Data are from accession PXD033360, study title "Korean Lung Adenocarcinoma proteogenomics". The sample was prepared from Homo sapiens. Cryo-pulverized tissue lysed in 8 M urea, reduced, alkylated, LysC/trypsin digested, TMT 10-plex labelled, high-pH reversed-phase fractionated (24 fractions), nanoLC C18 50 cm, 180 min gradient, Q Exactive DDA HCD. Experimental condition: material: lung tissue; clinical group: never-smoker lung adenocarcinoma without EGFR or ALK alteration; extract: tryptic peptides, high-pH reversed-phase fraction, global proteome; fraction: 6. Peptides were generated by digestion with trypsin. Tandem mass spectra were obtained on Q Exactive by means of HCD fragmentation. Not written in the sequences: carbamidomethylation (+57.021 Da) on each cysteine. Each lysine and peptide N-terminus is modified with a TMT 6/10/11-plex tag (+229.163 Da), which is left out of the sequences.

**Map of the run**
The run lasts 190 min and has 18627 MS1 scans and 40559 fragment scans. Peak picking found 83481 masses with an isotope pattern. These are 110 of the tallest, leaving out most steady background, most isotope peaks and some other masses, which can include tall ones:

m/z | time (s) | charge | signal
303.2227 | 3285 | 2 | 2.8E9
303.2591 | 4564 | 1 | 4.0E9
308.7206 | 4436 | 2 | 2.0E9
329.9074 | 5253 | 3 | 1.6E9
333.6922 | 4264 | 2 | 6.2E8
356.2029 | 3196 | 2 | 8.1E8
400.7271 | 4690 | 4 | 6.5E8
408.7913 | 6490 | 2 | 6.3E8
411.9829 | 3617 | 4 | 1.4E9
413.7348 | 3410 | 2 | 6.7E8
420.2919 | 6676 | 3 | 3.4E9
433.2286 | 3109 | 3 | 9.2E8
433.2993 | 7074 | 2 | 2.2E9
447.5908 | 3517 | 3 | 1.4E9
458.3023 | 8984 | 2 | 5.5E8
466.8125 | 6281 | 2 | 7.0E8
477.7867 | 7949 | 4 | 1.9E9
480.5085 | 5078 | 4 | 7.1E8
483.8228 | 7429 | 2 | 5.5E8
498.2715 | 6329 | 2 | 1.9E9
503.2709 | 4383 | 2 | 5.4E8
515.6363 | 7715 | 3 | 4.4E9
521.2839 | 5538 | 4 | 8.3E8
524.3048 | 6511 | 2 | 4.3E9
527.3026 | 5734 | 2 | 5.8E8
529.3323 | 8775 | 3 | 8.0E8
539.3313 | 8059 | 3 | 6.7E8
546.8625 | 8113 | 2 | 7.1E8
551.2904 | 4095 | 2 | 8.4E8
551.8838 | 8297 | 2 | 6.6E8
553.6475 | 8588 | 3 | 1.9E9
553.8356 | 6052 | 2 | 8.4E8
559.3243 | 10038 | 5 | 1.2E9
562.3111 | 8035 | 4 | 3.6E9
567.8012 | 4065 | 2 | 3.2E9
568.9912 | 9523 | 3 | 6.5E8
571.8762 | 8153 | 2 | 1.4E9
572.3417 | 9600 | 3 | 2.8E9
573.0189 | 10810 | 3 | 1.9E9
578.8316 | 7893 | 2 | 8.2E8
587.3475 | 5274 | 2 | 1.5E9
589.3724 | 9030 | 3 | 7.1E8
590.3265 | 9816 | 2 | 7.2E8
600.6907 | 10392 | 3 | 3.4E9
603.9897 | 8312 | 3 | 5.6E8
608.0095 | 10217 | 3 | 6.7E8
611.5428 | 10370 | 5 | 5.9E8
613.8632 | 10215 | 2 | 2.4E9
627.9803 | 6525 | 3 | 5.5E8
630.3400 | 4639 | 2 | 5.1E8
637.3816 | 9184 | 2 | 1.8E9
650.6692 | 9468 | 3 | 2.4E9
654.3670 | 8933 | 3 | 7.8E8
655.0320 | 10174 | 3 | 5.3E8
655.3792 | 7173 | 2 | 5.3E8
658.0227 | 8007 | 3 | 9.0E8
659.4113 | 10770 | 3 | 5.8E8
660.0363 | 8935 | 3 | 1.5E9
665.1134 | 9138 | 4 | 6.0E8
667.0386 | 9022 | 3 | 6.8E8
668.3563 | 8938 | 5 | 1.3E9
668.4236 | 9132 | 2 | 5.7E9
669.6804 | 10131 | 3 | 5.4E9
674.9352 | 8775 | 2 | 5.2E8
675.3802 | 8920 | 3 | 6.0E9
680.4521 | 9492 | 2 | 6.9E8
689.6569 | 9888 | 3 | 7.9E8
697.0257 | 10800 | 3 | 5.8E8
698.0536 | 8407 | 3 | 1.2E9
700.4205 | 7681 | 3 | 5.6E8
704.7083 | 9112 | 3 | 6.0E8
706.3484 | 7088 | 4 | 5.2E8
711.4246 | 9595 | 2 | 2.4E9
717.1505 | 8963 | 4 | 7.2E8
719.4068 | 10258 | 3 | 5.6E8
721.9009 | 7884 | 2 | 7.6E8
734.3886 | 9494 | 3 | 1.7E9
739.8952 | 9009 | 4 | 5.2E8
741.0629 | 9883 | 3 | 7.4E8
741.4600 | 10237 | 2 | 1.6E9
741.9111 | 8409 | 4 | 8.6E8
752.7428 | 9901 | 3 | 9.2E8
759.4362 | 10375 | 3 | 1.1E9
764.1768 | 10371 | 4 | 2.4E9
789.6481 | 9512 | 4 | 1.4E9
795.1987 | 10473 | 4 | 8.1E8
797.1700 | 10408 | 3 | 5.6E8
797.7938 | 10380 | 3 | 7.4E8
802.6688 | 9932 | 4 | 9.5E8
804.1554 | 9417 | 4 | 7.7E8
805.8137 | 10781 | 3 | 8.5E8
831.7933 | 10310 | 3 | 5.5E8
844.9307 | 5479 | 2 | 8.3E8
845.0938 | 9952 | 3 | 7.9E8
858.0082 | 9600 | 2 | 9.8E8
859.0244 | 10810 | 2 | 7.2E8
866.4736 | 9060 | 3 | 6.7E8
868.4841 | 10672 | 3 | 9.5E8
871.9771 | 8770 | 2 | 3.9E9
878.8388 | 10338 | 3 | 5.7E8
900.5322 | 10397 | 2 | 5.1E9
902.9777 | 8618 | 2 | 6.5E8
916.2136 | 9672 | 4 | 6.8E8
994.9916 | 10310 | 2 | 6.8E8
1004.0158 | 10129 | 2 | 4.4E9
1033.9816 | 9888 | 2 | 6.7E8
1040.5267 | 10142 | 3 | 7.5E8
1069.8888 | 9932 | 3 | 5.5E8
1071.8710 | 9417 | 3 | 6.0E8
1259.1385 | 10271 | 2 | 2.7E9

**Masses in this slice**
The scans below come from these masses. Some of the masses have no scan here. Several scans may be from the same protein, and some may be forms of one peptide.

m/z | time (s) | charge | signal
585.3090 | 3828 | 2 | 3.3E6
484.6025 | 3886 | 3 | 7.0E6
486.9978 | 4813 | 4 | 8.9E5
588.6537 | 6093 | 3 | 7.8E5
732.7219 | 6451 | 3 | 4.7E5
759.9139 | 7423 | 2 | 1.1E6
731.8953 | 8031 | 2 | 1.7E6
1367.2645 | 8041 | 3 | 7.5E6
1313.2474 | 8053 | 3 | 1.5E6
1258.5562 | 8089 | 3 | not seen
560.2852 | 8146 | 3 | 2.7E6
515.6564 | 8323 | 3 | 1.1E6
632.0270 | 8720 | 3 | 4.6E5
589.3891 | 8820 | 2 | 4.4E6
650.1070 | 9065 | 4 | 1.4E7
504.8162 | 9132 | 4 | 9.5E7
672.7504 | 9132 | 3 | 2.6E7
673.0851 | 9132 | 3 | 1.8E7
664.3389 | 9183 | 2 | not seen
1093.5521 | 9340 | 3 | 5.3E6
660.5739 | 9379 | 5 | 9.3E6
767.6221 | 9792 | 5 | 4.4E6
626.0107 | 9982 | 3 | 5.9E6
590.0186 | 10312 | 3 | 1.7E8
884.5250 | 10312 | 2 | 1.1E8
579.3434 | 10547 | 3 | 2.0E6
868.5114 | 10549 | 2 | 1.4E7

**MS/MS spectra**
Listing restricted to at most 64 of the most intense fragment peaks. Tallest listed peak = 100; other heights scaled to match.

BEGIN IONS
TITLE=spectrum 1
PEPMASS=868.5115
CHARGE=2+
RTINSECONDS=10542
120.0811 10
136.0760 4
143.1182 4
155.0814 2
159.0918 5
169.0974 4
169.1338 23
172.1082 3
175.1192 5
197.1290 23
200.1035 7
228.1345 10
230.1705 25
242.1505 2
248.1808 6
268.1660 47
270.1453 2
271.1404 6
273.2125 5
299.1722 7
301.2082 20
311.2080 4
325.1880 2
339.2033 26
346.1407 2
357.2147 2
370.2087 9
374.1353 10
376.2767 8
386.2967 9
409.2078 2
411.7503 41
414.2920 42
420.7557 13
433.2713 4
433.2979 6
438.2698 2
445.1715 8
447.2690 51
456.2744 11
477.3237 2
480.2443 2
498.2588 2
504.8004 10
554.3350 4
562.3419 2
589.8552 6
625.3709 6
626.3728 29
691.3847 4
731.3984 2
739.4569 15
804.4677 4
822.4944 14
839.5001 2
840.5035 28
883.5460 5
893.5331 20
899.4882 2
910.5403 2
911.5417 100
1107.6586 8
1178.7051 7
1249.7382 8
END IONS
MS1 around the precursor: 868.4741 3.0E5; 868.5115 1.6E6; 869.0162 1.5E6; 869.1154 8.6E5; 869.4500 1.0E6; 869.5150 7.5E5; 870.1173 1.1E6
Interpreted peaks:
  301.21 b1
  414.29 b2
  626.37 b4
  739.46 b5
  840.50 b6
  911.54 b7
  1107.66 b9
  1178.71 b10
  1249.74 b11
  242.15 y3-H2O
  370.21 y4-H2O
  822.49 b6-H2O
  893.53 b7-H2O
  273.21 a1
  386.30 a2
  883.55 a7
  169.10 internal-AP
  169.13 internal-PV-CO
  172.11 internal-QA-CO
  197.13 internal-PV
  200.10 internal-QA
  228.13 internal-VQ
  268.17 internal-APV
  270.15 internal-TAP
  271.14 internal-QAA
  299.17 internal-AVQ
  339.20 internal-APVA
  438.27 internal-PVAAV
  498.26 internal-PDLTA
  230.17 intact tag
Leading candidate: AIPDLTAPVAAVQAAV
Est. probability: 99%
Protein: Vinculin (VCL, P18206)

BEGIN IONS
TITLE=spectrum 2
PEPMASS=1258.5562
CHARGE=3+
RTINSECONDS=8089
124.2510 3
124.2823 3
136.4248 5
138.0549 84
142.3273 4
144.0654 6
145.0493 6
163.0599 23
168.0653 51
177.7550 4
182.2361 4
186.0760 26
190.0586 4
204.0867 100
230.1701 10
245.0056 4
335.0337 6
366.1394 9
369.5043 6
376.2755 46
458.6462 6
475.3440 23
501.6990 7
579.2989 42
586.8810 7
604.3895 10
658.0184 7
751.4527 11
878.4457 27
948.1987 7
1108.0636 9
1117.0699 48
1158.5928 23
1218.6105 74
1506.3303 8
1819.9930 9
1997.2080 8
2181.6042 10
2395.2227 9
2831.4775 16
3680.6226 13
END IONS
Interpreted peaks:
  376.28 y1
  475.34 y2
  604.39 y3
  751.45 y4
  579.30 b3
  878.45 b6
  138.05 HexNAc fragment
  144.07 HexNAc fragment
  168.07 HexNAc-2H2O
  186.08 HexNAc-H2O
  204.09 HexNAc
  366.14 HexHexNAc
  1117.07 Y0²⁺
  1218.61 Y1²⁺
  230.17 intact tag
Leading candidate: FSDGLESN(+1540.53)SSTQFEVK
Est. probability: 90%
Protein: Complement C4-B (C4B, P0C0L5) (or a close relative)

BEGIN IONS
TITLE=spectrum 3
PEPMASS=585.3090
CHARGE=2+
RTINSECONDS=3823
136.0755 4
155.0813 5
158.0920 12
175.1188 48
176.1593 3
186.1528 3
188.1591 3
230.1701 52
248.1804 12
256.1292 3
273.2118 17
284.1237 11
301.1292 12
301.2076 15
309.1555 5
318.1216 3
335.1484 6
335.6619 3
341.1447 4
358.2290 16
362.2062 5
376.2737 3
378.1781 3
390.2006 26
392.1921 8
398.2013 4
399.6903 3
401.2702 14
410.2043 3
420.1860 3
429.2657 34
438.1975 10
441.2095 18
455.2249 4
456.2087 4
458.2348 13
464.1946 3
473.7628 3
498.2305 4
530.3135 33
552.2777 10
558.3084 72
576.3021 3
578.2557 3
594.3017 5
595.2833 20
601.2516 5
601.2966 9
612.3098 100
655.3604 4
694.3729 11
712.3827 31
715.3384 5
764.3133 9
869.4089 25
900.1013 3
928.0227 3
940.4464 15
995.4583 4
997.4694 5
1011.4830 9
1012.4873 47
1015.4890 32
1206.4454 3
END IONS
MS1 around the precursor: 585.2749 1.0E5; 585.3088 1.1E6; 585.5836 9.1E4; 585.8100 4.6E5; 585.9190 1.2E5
Interpreted peaks:
  175.12 y1
  458.23 y4
  612.31 y6
  869.41 y9
  301.21 b1
  358.23 b2
  429.27 b3
  558.31 b4
  655.36 b5
  712.38 b6
  158.09 y1-NH3
  441.21 y4-NH3
  498.23 y5-NH3
  594.30 y6-H2O
  595.28 y6-NH3
  694.37 b6-H2O
  273.21 a1
  401.27 a3
  530.31 a4
  576.30 prec-H2O²⁺
  155.08 internal-PG
  284.12 internal-EPG
  309.16 internal-PGPG
  341.14 internal-GPGE
  438.20 internal-PGPGE
  230.17 intact tag
Leading candidate: AGAEPGPGER
Est. probability: 99%
Protein: Protein phosphatase 1 regulatory subunit 12C (PPP1R12C, Q9BZL4)

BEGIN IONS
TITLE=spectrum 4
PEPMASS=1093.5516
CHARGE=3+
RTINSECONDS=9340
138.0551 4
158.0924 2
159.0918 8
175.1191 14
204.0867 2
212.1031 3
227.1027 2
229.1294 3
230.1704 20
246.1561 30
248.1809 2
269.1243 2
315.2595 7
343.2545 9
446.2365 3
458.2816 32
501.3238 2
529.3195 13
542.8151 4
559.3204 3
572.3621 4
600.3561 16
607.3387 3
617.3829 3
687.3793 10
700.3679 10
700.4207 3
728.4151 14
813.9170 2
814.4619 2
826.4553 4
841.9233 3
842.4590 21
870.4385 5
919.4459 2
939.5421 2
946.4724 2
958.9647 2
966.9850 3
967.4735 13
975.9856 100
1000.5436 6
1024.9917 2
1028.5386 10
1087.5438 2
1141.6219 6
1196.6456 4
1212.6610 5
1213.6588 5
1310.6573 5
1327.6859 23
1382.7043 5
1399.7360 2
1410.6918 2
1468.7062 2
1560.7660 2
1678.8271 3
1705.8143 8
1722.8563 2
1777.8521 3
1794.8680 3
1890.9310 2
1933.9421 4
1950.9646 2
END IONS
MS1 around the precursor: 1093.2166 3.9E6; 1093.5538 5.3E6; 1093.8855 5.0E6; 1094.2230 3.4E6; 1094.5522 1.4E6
Interpreted peaks:
  175.12 y1
  246.16 y2
  446.24 y4
  559.32 y5
  687.38 y7
  542.82 y10²⁺
  1213.66 y11
  607.34 y11²⁺
  1399.74 y13
  700.37 y13²⁺
  841.92 y16²⁺
  870.44 y17²⁺
  1950.96 y19
  975.99 y19²⁺
  1410.69 y27²⁺
  343.25 b1
  458.28 b2
  529.32 b3
  600.36 b4
  728.42 b5
  842.46 b6
  1028.54 b7
  1141.62 b8
  1212.66 b9
  1327.69 b10
  158.09 y1-NH3
  229.13 y2-NH3
  826.46 y8-NH3
  939.54 y9-NH3
  1196.65 y11-NH3
  1382.70 y13-NH3
  1722.86 y17-NH3
  1933.94 y19-NH3
  966.99 y19-H2O²⁺
  967.47 y19-NH3²⁺
  1024.99 y20-NH3²⁺
  1310.66 b10-NH3
  315.26 a1
  501.32 a3
  572.36 a4
  700.42 a5
  814.46 a6
  1000.54 a7
  1087.54 prec-NH3³⁺
  212.10 internal-PN
  227.10 internal-PE
  269.12 internal-PNG
  159.09 imm. W
  230.17 intact tag
Leading candidate: IDAAQNWLADPNGGPEGEEQIRGALAEAR isolated at M+1
Est. probability: 99%
Protein: Vinculin (VCL, P18206)

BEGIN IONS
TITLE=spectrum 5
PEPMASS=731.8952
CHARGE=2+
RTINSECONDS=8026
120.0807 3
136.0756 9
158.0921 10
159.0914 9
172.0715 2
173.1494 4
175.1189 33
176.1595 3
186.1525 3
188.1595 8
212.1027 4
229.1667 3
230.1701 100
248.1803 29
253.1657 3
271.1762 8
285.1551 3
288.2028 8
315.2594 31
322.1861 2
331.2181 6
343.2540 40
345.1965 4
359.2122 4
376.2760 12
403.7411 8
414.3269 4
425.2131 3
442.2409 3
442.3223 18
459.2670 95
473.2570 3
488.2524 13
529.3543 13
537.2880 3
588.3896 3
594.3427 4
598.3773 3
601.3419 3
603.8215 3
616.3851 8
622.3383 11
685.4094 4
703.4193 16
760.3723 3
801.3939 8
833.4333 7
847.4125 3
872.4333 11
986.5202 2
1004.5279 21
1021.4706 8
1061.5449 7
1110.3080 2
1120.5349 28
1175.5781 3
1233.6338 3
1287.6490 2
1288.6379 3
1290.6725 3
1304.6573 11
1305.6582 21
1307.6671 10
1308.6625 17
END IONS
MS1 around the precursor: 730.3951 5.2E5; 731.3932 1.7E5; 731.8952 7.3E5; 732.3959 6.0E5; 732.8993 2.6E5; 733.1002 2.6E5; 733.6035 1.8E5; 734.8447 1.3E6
Interpreted peaks:
  175.12 y1
  288.20 y2
  459.27 y4
  760.37 y6
  847.41 y7
  1021.47 y9
  1120.53 y10
  343.25 b1
  442.32 b2
  529.35 b3
  616.39 b4
  703.42 b5
  1004.53 b7
  1061.54 b8
  1175.58 b9
  158.09 y1-NH3
  271.18 y2-NH3
  442.24 y4-NH3
  598.38 b4-H2O
  685.41 b5-H2O
  986.52 b7-H2O
  315.26 a1
  414.33 a2
  588.39 a4
  172.07 internal-GN
  285.16 internal-GNL
  159.09 imm. W
  230.17 intact tag
Leading candidate: IVSSSWDGNLR
Est. probability: 99%
Protein: DDB1- and CUL4-associated factor 11 (DCAF11, Q8TEB1)

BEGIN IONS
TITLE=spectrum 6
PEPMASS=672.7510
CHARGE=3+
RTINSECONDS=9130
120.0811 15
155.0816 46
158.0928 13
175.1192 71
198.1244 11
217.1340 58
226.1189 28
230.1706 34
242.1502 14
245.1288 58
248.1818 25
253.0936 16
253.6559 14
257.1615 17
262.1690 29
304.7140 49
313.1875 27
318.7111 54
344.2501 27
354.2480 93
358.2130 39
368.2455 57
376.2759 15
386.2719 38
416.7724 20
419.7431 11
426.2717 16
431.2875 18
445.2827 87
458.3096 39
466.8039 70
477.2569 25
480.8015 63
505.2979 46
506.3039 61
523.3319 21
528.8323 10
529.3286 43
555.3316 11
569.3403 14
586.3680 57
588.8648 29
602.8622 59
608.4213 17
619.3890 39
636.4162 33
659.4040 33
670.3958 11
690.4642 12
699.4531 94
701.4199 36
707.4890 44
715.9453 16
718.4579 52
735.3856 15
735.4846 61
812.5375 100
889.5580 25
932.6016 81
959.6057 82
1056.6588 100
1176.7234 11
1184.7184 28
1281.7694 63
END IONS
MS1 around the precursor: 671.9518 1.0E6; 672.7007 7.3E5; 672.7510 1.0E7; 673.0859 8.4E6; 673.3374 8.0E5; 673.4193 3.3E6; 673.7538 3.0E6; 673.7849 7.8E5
Interpreted peaks:
  175.12 y1
  458.31 y4
  586.37 y5
  699.45 y6
  812.54 y7
  959.61 y8
  1056.66 y9
  528.83 y9²⁺
  1184.72 y11
  1281.77 y12
  386.27 b1
  523.33 b2
  262.17 b2²⁺
  636.42 b3
  318.71 b3²⁺
  735.48 b4
  368.25 b4²⁺
  416.77 b5²⁺
  889.56 b6
  445.28 b6²⁺
  480.80 b7²⁺
  529.33 b8²⁺
  602.86 b9²⁺
  659.40 b10²⁺
  715.95 b11²⁺
  158.09 y1-NH3
  257.16 y2-NH3
  569.34 y5-NH3
  506.30 b2-NH3
  253.66 b2-NH3²⁺
  619.39 b3-NH3
  718.46 b4-NH3
  608.42 a3
  707.49 a4
  155.08 internal-PG
  217.13 internal-PF-CO
  226.12 internal-PGA
  242.15 internal-LQ
  245.13 internal-PF
  313.19 internal-LQA
  358.21 internal-PFL
  426.27 internal-LLQA
  670.40 internal-PFLLQA
  120.08 imm. F
  230.17 intact tag
Leading candidate: RHLVPGAPFLLQALVR
Est. probability: 99%
Protein: Complement C4-B (C4B, P0C0L5) (or a close relative)

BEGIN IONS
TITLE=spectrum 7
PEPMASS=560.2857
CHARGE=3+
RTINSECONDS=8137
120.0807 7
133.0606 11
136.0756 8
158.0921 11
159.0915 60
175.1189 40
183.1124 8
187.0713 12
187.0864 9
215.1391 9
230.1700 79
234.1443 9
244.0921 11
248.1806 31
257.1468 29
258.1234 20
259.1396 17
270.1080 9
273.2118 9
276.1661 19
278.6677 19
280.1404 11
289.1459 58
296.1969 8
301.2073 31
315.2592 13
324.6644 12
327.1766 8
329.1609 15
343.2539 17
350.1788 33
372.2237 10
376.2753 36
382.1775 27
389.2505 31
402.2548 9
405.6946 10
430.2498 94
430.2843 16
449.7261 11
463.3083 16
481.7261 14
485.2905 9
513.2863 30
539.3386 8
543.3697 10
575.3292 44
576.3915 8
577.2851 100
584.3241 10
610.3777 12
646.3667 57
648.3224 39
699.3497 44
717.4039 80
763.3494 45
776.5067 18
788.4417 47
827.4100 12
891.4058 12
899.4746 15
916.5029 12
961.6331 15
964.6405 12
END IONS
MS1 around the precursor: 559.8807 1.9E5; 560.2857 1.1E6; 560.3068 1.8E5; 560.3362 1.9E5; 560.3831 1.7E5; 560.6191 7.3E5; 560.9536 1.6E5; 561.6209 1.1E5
Interpreted peaks:
  175.12 y1
  276.17 y2
  389.25 y3
  575.33 y4
  646.37 y5
  717.40 y6
  788.44 y7
  916.50 y8
  301.21 b1
  430.25 b2
  577.29 b3
  648.32 b4
  763.35 b5
  891.41 b6
  158.09 y1-NH3
  259.14 y2-NH3
  372.22 y3-NH3
  899.47 y8-NH3
  513.29 b3-CH4SO
  584.32 b4-CH4SO
  699.35 b5-CH4SO
  827.41 b6-CH4SO
  273.21 a1
  402.25 a2
  187.07 internal-AD
  215.14 internal-LT
  244.09 internal-DQ
  258.12 internal-AW
  329.16 internal-AAW
  159.09 imm. W
  230.17 intact tag
Leading candidate: AEM(+15.99)ADQAAAWLTR
Est. probability: 99%
Protein: Complement C4-B (C4B, P0C0L5)

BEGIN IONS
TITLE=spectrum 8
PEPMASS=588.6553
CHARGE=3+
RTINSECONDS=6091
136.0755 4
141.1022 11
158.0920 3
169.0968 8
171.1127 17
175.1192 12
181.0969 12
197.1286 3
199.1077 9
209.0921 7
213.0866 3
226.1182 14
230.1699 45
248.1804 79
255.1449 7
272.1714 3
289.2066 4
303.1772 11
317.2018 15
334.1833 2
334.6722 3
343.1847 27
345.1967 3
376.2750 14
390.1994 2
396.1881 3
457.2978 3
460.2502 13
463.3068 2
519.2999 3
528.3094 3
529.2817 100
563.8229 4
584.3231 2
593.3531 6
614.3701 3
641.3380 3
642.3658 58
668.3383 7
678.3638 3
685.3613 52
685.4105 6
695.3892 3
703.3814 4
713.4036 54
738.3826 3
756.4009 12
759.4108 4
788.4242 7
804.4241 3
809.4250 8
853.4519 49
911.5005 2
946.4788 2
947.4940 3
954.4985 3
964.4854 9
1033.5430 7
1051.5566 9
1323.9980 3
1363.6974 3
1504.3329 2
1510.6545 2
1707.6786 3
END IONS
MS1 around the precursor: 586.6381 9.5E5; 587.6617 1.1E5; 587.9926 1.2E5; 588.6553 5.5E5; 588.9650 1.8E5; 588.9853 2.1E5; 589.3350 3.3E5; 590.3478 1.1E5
Interpreted peaks:
  175.12 y1
  272.17 y2
  460.25 y4
  685.36 y6
  343.18 y6²⁺
  756.40 y7
  853.45 y8
  954.50 y9
  1051.56 y10
  317.20 b1
  529.28 b3
  642.37 b4
  713.40 b5
  911.50 b7
  158.09 y1-NH3
  255.14 y2-NH3
  668.34 y6-NH3
  334.18 y6-H2O²⁺
  334.67 y6-NH3²⁺
  738.38 y7-H2O
  1033.54 y10-H2O
  695.39 b5-H2O
  289.21 a1
  614.37 a4
  685.41 a5
  141.10 internal-AP-CO
  169.10 internal-AP
  171.11 internal-PT-CO
  181.10 internal-PT-H2O
  199.11 internal-PT
  213.09 internal-PD
  226.12 internal-PQ
  230.17 intact tag
Leading candidate: SPDLAPTPAPQSTPR
Est. probability: 99%
Protein: Eukaryotic translation initiation factor 2A (EIF2A, Q9BY44)

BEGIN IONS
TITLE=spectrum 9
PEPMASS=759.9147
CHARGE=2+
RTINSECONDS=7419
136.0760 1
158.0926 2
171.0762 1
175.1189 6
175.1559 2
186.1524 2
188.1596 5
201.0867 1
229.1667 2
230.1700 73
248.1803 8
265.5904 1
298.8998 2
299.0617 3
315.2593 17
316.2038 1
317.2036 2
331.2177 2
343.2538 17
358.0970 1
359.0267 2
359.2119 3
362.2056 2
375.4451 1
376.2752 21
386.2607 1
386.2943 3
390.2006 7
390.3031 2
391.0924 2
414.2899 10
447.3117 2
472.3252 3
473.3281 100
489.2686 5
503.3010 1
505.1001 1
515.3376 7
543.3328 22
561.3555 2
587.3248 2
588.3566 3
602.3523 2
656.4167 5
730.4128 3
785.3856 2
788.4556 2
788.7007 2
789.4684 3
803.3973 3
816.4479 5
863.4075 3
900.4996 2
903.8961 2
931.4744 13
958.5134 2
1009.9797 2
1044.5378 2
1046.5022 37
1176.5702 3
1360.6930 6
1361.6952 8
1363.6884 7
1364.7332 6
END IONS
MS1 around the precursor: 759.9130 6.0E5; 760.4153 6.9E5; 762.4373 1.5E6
Interpreted peaks:
  376.28 y1
  473.33 y2
  588.36 y3
  863.41 y5
  1176.57 y8
  343.25 b1
  414.29 b2
  543.33 b3
  656.42 b4
  816.45 b5
  931.47 b6
  1046.50 b7
  315.26 a1
  386.29 a2
  515.34 a3
  788.46 a5
  201.09 internal-AE
  391.09 internal-CDD
  230.17 intact tag
Leading candidate: IAELCDDPK
Est. probability: 99%
Protein: Vinculin (VCL, P18206)
Likely co-fragmented peptide: CVLQIDNAK, 2+, precursor 759.94. Ions: y2 447.31, b2 489.27, y3 561.36, b3 602.35, b4 730.41, y5 789.47

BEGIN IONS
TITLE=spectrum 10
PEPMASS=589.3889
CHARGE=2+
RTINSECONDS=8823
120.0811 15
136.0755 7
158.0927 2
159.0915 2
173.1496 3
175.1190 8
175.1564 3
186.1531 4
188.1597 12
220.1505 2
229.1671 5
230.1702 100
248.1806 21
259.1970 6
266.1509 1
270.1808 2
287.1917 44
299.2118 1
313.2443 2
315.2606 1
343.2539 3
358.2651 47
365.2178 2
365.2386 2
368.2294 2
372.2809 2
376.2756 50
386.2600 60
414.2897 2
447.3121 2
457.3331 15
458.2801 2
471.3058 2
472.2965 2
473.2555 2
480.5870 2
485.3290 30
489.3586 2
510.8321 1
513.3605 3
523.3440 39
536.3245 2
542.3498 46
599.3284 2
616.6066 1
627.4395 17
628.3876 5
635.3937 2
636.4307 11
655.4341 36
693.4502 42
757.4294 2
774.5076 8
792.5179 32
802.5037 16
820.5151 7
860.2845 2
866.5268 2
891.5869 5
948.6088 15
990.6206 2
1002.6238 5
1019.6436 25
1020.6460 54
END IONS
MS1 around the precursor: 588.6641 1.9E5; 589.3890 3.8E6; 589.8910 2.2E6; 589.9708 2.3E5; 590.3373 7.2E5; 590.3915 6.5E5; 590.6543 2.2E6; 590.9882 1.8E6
Interpreted peaks:
  376.28 y1
  523.34 y2
  636.43 y3
  693.45 y4
  792.52 y5
  891.59 y6
  287.19 b1
  386.26 b2
  485.33 b3
  542.35 b4
  655.43 b5
  802.50 b6
  259.20 a1
  358.27 a2
  457.33 a3
  627.44 a5
  774.51 a6
  270.18 internal-VGL
  120.08 imm. F
  230.17 intact tag
Leading candidate: GVVGLFK
Est. probability: 99%
Protein: Myotubularin-related protein 5 (SBF1, O95248) (or a close relative)

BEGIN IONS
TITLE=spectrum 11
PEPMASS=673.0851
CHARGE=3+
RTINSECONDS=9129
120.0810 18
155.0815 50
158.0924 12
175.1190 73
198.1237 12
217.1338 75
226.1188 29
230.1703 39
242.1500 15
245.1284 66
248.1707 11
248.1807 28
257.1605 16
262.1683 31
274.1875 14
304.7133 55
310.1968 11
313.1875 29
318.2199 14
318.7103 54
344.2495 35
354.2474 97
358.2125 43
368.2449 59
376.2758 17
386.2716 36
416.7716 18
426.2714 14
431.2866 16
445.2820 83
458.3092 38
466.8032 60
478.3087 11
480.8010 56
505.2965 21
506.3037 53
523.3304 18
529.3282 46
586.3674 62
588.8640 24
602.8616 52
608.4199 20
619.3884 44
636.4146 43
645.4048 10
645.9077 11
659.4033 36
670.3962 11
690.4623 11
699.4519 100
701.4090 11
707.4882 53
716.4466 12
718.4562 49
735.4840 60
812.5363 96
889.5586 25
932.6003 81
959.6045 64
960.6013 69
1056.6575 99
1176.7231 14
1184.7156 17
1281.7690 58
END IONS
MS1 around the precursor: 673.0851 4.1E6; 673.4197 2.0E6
Interpreted peaks:
  175.12 y1
  274.19 y2
  458.31 y4
  586.37 y5
  699.45 y6
  812.54 y7
  959.60 y8
  1056.66 y9
  1184.72 y11
  1281.77 y12
  386.27 b1
  523.33 b2
  262.17 b2²⁺
  636.41 b3
  318.71 b3²⁺
  735.48 b4
  368.24 b4²⁺
  416.77 b5²⁺
  889.56 b6
  445.28 b6²⁺
  960.60 b7
  480.80 b7²⁺
  529.33 b8²⁺
  602.86 b9²⁺
  659.40 b10²⁺
  158.09 y1-NH3
  257.16 y2-NH3
  506.30 b2-NH3
  619.39 b3-NH3
  310.20 b3-NH3²⁺
  718.46 b4-NH3
  608.42 a3
  707.49 a4
  932.60 a7
  155.08 internal-PG
  217.13 internal-PF-CO
  226.12 internal-PGA
  242.15 internal-LQ
  245.13 internal-PF
  313.19 internal-LQA
  358.21 internal-PFL
  426.27 internal-LLQA
  670.40 internal-PFLLQA
  120.08 imm. F
  230.17 intact tag
Leading candidate: RHLVPGAPFLLQALVR isolated at M+1
Est. probability: 99%
Protein: Complement C4-B (C4B, P0C0L5) (or a close relative)

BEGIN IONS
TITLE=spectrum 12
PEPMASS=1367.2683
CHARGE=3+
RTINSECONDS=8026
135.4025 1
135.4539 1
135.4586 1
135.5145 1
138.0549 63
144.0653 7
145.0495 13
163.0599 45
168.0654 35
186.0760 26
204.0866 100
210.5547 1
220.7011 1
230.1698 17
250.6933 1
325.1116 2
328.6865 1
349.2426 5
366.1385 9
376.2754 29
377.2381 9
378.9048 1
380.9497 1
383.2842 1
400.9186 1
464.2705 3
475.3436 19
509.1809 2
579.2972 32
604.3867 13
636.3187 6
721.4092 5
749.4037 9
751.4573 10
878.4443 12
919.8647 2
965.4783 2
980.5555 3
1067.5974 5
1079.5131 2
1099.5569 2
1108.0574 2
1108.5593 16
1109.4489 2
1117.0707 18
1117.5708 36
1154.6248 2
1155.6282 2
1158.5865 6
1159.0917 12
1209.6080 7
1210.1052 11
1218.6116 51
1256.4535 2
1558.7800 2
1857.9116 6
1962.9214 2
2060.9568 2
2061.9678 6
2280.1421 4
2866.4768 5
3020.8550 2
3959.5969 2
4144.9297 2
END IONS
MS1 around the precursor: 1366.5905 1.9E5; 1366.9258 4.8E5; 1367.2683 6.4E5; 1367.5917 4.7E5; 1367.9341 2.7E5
Interpreted peaks:
  376.28 y1
  475.34 y2
  604.39 y3
  751.46 y4
  980.56 y6
  1067.60 y7
  1154.62 y8
  377.24 b1
  464.27 b2
  579.30 b3
  636.32 b4
  749.40 b5
  878.44 b6
  965.48 b7
  1079.51 b8
  349.24 a1
  721.41 a5
  138.05 HexNAc fragment
  144.07 HexNAc fragment
  168.07 HexNAc-2H2O
  186.08 HexNAc-H2O
  204.09 HexNAc
  366.14 HexHexNAc
  1117.07 Y0²⁺
  1218.61 Y1²⁺
  230.17 intact tag
  1117.57 Y0²⁺ iso1
  1155.63 y8 iso1
Leading candidate: FSDGLESN(+1864.63)SSTQFEVK isolated at M+2
Est. probability: 90%
Protein: Complement C4-B (C4B, P0C0L5) (or a close relative)

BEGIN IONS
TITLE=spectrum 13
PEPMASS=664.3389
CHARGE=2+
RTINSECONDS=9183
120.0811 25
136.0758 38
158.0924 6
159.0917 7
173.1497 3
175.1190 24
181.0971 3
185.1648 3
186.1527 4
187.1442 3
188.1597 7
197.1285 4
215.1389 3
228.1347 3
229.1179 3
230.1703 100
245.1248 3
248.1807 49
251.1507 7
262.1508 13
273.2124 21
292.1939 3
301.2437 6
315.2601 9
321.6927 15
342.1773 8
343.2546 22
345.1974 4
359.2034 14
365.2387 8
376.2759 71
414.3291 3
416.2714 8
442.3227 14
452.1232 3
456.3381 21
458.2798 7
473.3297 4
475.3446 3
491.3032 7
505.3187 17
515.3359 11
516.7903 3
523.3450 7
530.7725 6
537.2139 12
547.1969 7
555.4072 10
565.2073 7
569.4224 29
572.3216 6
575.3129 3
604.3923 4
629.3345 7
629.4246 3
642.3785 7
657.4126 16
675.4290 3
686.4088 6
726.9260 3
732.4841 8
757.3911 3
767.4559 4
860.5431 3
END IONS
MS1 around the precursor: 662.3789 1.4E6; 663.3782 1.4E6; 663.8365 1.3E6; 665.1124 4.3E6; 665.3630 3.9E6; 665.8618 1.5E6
Interpreted peaks: nothing assigned
Leading candidate: no peptide assigned

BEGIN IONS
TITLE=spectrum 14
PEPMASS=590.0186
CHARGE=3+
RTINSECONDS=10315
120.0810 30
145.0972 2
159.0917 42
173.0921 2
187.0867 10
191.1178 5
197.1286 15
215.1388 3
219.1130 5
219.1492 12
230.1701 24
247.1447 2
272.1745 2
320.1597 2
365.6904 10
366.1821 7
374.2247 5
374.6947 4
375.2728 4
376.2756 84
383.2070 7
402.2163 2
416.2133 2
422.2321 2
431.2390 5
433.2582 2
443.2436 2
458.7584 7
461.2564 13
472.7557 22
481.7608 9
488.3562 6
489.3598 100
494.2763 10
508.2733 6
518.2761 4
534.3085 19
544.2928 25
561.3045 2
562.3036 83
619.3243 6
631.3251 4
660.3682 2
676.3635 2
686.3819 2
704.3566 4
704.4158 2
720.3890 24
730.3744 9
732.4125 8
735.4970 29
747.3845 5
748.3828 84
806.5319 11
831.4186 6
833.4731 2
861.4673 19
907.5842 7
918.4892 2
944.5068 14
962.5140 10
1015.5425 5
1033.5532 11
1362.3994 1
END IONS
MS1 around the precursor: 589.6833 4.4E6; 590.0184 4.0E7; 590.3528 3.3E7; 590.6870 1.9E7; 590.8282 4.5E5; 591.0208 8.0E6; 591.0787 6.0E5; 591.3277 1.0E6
Interpreted peaks:
  376.28 y1
  489.36 y2
  735.50 y4
  806.53 y5
  907.58 y6
  374.22 b2
  461.26 b3
  562.30 b4
  748.38 b5
  861.47 b6
  962.51 b7
  1033.55 b8
  443.24 b3-H2O
  544.29 b4-H2O
  730.37 b5-H2O
  944.51 b7-H2O
  1015.54 b8-H2O
  433.26 a3
  534.31 a4
  720.39 a5
  833.47 a6
  145.10 internal-TA-CO
  173.09 internal-TA
  191.12 internal-AF-CO
  197.13 internal-LT-H2O
  215.14 internal-LT
  219.11 internal-AF
  219.15 internal-FV-CO
  247.14 internal-FV
  320.16 internal-TAF
  120.08 imm. F
  159.09 imm. W
  230.17 intact tag
Leading candidate: GSSTWLTAFVLK
Est. probability: 99%
Protein: Complement C4-B (C4B, P0C0L5)

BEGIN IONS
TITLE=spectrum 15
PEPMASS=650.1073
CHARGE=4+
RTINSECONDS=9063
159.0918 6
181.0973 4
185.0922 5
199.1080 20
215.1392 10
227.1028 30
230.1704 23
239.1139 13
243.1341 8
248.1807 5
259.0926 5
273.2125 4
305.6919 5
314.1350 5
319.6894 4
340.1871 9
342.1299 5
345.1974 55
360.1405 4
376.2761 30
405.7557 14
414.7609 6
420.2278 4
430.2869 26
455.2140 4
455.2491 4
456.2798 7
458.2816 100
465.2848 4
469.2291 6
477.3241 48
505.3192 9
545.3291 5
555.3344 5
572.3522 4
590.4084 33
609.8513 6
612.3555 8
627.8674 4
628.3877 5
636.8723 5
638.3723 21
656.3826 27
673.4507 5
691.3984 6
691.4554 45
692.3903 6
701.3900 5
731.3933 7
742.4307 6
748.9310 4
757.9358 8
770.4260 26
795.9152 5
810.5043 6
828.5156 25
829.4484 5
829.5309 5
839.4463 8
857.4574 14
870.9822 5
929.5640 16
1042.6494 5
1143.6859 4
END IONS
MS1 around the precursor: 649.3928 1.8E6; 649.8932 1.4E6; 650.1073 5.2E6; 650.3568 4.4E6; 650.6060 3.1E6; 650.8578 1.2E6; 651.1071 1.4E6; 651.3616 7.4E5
Interpreted peaks:
  376.28 y1
  477.32 y2
  590.41 y3
  691.46 y4
  828.52 y5
  414.76 y5²⁺
  929.56 y6
  465.28 y6²⁺
  1042.65 y7
  1143.69 y8
  572.35 y8²⁺
  636.87 y9²⁺
  701.39 y10²⁺
  757.94 y11²⁺
  870.98 y13²⁺
  345.20 b1
  458.28 b2
  555.33 b3
  656.38 b4
  770.43 b5
  857.46 b6
  673.45 y4-H2O
  810.50 y5-H2O
  405.76 y5-H2O²⁺
  456.28 y6-H2O²⁺
  627.87 y9-H2O²⁺
  692.39 y10-H2O²⁺
  748.93 y11-H2O²⁺
  638.37 b4-H2O
  839.45 b6-H2O
  430.29 a2
  628.39 a4
  742.43 a5
  181.10 internal-PT-H2O
  185.09 internal-SP
  199.11 internal-PT
  215.14 internal-TL
  227.10 internal-PE
  239.11 internal-TH
  243.13 internal-EL
  259.09 internal-EE
  314.14 internal-SPE
  340.19 internal-PEL
  342.13 internal-EET-H2O
  360.14 internal-EET
  469.23 internal-PELE
  230.17 intact tag
Leading candidate: DIPTNSPELEETLTHTITK
Est. probability: 99%
Protein: Kininogen-1 (KNG1, P01042)

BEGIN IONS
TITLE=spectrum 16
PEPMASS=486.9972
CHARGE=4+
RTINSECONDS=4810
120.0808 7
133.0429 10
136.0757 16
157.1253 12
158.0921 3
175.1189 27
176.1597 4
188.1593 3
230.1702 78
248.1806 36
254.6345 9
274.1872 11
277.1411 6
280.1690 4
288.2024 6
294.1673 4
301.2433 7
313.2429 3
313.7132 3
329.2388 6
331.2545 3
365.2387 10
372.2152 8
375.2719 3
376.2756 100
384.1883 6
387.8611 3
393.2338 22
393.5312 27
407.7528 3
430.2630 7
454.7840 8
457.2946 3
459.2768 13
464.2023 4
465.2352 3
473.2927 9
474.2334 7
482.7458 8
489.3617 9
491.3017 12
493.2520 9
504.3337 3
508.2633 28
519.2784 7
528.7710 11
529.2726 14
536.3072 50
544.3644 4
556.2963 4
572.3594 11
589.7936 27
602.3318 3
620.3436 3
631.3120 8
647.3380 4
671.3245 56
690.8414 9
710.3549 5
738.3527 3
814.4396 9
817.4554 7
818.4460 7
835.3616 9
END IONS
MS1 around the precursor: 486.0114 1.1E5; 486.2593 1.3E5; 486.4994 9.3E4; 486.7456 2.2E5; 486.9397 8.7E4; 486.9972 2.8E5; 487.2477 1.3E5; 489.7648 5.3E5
Interpreted peaks:
  376.28 y1
  536.31 y2
  393.23 b1
  556.30 b2
  671.32 b3
  482.75 b5²⁺
  589.79 b7²⁺
  393.53 b7³⁺
  519.28 y2-NH3
  647.34 y3-H2O
  474.23 b5-NH3²⁺
  631.31 b8-H2O²⁺
  365.24 a1
  294.17 internal-HR
  508.26 internal-DHRV
  133.04 imm. C(cam)
  136.08 imm. Y
  230.17 intact tag
Leading candidate: YYDHRVDTECK isolated at M+1
Est. probability: 99%
Protein: Myotubularin-related protein 5 (SBF1, O95248)

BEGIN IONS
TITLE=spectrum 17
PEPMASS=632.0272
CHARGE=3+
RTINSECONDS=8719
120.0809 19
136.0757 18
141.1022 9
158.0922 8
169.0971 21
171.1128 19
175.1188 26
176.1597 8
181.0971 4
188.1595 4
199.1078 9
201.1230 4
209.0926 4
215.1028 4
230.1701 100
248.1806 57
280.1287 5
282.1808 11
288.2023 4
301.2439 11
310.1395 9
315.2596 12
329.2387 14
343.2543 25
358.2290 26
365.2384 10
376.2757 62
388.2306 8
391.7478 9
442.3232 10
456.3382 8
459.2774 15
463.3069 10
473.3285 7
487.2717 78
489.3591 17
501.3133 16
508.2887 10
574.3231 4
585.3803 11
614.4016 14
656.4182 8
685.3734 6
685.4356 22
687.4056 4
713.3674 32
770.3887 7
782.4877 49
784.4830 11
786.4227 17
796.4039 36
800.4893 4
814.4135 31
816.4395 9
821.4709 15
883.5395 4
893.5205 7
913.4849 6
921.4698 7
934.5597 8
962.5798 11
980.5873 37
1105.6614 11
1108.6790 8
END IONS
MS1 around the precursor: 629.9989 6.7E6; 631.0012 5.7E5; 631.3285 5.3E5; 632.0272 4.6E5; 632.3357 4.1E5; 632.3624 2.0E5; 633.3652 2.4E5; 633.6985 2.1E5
Interpreted peaks:
  175.12 y1
  388.23 y3
  501.31 y4
  614.40 y5
  685.44 y6
  782.49 y7
  391.75 y7²⁺
  883.54 y8
  980.59 y9
  358.23 b1
  487.27 b2
  713.37 b4
  814.41 b5
  913.48 b6
  158.09 y1-NH3
  962.58 y9-H2O
  796.40 b5-H2O
  459.28 a2
  685.37 a4
  786.42 a5
  282.18 internal-PAL
  230.17 intact tag
Leading candidate: QEPETVPTPALLNVR isolated at M+1
Est. probability: 99%
Protein: Protein strawberry notch homolog 1 (SBNO1, A3KN83)

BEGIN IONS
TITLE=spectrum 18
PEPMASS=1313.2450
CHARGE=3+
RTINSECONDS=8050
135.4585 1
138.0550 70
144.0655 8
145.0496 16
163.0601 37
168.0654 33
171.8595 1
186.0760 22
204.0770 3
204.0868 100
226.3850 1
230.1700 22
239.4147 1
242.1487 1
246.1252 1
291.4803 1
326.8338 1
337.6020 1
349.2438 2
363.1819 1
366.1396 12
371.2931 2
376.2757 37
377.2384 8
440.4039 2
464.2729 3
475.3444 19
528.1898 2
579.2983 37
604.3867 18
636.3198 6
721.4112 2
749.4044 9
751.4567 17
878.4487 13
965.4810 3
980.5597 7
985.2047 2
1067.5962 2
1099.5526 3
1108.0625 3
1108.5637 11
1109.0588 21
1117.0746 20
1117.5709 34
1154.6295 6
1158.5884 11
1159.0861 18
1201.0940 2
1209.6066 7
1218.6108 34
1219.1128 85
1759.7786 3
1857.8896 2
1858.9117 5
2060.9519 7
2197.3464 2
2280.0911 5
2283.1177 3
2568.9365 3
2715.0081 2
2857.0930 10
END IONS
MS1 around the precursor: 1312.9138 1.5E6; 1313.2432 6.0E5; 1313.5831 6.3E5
Interpreted peaks:
  376.28 y1
  475.34 y2
  604.39 y3
  751.46 y4
  980.56 y6
  1067.60 y7
  1154.63 y8
  377.24 b1
  464.27 b2
  579.30 b3
  636.32 b4
  749.40 b5
  878.45 b6
  965.48 b7
  1857.89 b15
  349.24 a1
  721.41 a5
  138.06 HexNAc fragment
  144.07 HexNAc fragment
  168.07 HexNAc-2H2O
  186.08 HexNAc-H2O
  204.09 HexNAc
  366.14 HexHexNAc
  528.19 Hex2HexNAc
  1117.07 Y0²⁺
  1218.61 Y1²⁺
  230.17 intact tag
  1117.57 Y0²⁺ iso1
  1219.11 Y1²⁺ iso1
Leading candidate: FSDGLESN(+1702.58)SSTQFEVK isolated at M+2
Est. probability: 90%
Protein: Complement C4-B (C4B, P0C0L5) (or a close relative)

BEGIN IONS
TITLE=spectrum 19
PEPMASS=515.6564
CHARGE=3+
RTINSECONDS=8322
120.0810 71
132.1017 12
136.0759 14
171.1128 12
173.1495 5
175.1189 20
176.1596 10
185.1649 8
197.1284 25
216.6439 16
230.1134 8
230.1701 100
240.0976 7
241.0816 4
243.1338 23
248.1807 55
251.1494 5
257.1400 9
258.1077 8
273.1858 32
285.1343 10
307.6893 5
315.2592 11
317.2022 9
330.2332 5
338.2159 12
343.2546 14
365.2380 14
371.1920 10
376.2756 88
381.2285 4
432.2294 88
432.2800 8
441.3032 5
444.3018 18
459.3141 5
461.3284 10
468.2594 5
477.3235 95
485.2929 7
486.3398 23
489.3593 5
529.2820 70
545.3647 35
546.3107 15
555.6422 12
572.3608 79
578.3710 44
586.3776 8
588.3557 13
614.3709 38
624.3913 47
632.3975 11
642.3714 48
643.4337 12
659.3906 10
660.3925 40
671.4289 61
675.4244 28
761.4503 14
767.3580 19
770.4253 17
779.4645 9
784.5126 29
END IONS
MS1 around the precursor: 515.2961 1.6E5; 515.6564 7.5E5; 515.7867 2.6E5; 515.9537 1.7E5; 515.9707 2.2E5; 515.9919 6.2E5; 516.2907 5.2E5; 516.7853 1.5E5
Interpreted peaks:
  376.28 y1
  477.32 y2
  624.39 y3
  761.45 y4
  381.23 y4²⁺
  343.25 b1
  444.30 b2
  572.36 b3
  671.43 b4
  784.51 b5
  459.31 y2-H2O
  315.26 a1
  643.43 a4
  120.08 imm. F
  230.17 intact tag
Leading candidate: ITQVLHFTK
Est. probability: 99%
Protein: Complement C4-B (C4B, P0C0L5) (or a close relative)

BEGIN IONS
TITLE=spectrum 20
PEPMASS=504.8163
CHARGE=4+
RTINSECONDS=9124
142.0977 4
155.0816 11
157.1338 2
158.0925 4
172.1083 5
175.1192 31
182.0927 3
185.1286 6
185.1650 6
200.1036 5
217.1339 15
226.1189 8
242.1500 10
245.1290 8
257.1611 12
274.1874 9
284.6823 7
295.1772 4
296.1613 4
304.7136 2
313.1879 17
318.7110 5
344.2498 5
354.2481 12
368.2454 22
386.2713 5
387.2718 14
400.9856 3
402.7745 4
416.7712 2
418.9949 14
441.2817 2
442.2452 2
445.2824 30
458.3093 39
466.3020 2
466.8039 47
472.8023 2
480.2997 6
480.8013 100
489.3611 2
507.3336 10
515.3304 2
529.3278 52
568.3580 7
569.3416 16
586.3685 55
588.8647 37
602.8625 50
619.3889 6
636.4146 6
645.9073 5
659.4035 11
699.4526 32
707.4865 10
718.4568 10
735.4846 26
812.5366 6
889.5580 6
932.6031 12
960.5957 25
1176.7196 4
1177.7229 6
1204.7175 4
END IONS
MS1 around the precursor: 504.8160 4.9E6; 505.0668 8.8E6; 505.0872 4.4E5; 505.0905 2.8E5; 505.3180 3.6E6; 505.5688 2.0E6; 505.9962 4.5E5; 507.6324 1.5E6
Same neutral mass as scan 6, at another charge and at about the same time. Shared peaks include scan 6's b8²⁺, b9²⁺, b10²⁺, y1, y4, y5, y6 and y7.
Interpreted peaks:
  175.12 y1
  274.19 y2
  387.27 y3
  458.31 y4
  586.37 y5
  699.45 y6
  812.54 y7
  386.27 b1
  636.41 b3
  318.71 b3²⁺
  735.48 b4
  368.25 b4²⁺
  416.77 b5²⁺
  889.56 b6
  445.28 b6²⁺
  960.60 b7
  480.80 b7²⁺
  529.33 b8²⁺
  1204.72 b9
  602.86 b9²⁺
  659.40 b10²⁺
  158.09 y1-NH3
  257.16 y2-NH3
  441.28 y4-NH3
  569.34 y5-NH3
  619.39 b3-NH3
  718.46 b4-NH3
  707.49 a4
  932.60 a7
  1176.72 a9
  155.08 internal-PG
  157.13 internal-AL-CO
  172.11 internal-QA-CO
  185.13 internal-AL
  200.10 internal-QA
  217.13 internal-PF-CO
  226.12 internal-PGA
  242.15 internal-LQ
  245.13 internal-PF
  313.19 internal-LQA
  1177.72 a9 iso1
Leading candidate: RHLVPGAPFLLQALVR
Est. probability: 99%
Protein: Complement C4-B (C4B, P0C0L5) (or a close relative)

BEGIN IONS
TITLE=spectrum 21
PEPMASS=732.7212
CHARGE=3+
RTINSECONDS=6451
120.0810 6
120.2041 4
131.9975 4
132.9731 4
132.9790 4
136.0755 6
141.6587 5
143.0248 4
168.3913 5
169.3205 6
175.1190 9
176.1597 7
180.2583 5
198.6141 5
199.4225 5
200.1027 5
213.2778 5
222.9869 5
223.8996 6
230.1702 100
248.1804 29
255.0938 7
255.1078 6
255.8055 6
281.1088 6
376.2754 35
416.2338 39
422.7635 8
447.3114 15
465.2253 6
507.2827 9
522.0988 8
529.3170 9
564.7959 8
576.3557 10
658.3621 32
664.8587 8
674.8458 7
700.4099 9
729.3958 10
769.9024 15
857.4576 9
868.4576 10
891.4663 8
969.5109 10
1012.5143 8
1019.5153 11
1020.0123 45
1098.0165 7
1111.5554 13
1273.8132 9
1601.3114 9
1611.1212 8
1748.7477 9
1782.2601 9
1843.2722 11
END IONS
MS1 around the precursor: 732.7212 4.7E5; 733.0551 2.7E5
Interpreted peaks:
  376.28 y1
  447.31 y2
  576.36 y3
  868.46 y5
  969.51 y6
  769.90 y11²⁺
  416.23 b2
  529.32 b3
  658.36 b4
  729.40 b5
  857.46 b6
  507.28 b7²⁺
  564.80 b8²⁺
  664.86 b10²⁺
  1111.56 b8-NH3
  136.08 imm. Y
  230.17 intact tag
Leading candidate: ADLEAQRDVTYEEAK
Est. probability: 99%
Protein: Ras-related protein Rab-14 (RAB14, P61106)

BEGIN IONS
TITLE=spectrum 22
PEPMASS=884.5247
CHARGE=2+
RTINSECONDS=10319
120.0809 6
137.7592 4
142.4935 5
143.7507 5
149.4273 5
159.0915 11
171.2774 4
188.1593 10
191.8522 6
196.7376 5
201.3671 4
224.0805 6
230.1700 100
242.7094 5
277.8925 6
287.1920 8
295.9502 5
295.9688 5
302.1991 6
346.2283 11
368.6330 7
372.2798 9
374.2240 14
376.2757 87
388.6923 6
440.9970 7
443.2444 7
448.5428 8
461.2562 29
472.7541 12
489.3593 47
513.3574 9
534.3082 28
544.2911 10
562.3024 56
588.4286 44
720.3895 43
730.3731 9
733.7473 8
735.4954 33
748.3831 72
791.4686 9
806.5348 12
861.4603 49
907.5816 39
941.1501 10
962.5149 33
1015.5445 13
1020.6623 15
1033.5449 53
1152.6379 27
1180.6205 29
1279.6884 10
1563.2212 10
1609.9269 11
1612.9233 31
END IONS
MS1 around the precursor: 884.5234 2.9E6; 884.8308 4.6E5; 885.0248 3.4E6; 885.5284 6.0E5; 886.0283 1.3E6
Same neutral mass as scan 14, at another charge and at about the same time. The peaks in common include that scan's b6, b7, b8, y1, y2, y4, y5 and y6.
Interpreted peaks:
  376.28 y1
  489.36 y2
  588.43 y3
  735.50 y4
  806.53 y5
  907.58 y6
  1020.66 y7
  287.19 b1
  374.22 b2
  461.26 b3
  562.30 b4
  748.38 b5
  861.46 b6
  962.51 b7
  1033.54 b8
  1180.62 b9
  1279.69 b10
  443.24 b3-H2O
  544.29 b4-H2O
  730.37 b5-H2O
  1015.54 b8-H2O
  346.23 a2
  534.31 a4
  720.39 a5
  120.08 imm. F
  159.09 imm. W
  230.17 intact tag
Leading candidate: GSSTWLTAFVLK
Est. probability: 99%
Protein: Complement C4-B (C4B, P0C0L5)

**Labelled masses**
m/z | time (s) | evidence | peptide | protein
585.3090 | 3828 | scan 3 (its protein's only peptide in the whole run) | AGAEPGPGER | PPP1R12C (rests on one peptide)
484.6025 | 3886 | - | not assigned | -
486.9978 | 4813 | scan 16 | YYDHRVDTECK isolated at M+1 | SBF1
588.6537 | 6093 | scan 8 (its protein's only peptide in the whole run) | SPDLAPTPAPQSTPR | EIF2A (rests on one peptide)
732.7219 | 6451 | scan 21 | ADLEAQRDVTYEEAK | RAB14
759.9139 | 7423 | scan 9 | IAELCDDPK | VCL
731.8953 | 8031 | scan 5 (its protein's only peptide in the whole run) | IVSSSWDGNLR | DCAF11 (rests on one peptide)
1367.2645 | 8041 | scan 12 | FSDGLESN(+1864.63)SSTQFEVK isolated at M+2 | C4B (or a close relative)
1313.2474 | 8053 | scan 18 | FSDGLESN(+1702.58)SSTQFEVK isolated at M+2 | C4B (or a close relative)
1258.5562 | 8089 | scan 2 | FSDGLESN(+1540.53)SSTQFEVK | C4B (or a close relative)
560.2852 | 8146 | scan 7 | AEM(+15.99)ADQAAAWLTR | C4B
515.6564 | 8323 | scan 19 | ITQVLHFTK | C4B (or a close relative)
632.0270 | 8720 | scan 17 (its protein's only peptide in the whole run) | QEPETVPTPALLNVR isolated at M+1 | SBNO1 (rests on one peptide)
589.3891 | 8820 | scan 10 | GVVGLFK | SBF1 (or a close relative)
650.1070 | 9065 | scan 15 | DIPTNSPELEETLTHTITK | KNG1
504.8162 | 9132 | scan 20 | RHLVPGAPFLLQALVR | C4B (or a close relative)
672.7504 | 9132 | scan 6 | RHLVPGAPFLLQALVR | C4B (or a close relative)
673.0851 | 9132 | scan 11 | RHLVPGAPFLLQALVR isolated at M+1 | C4B (or a close relative)
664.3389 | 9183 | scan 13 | not assigned | -
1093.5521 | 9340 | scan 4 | IDAAQNWLADPNGGPEGEEQIRGALAEAR isolated at M+1 | VCL
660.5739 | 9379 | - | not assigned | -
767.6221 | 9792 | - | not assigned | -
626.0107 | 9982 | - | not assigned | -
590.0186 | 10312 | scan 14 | GSSTWLTAFVLK | C4B
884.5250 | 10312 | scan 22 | GSSTWLTAFVLK | C4B
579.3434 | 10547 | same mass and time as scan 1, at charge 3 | AIPDLTAPVAAVQAAV | VCL
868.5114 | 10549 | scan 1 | AIPDLTAPVAAVQAAV | VCL

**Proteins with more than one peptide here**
- Scans 1, 4 and 9: 3 peptides of Vinculin (VCL, P18206). These scans cover residues 36-51, 388-416 and 418-426 of its 1134 residues.
- Scans 2, 6, 7, 11, 12, 14, 18, 19, 20 and 22: 5 peptides of Complement C4-B (C4B, P0C0L5). These scans cover residues 219-234, 376-391, 1073-1084, 1279-1291 and 1647-1655 of its 1744 residues. 3 of the peptides could also come from a close relative.
- Scans 10 and 16: 2 peptides of Myotubularin-related protein 5 (SBF1, O95248). These scans cover residues 1217-1223 and 1795-1805 of its 1868 residues. 1 of the peptides could also come from a close relative.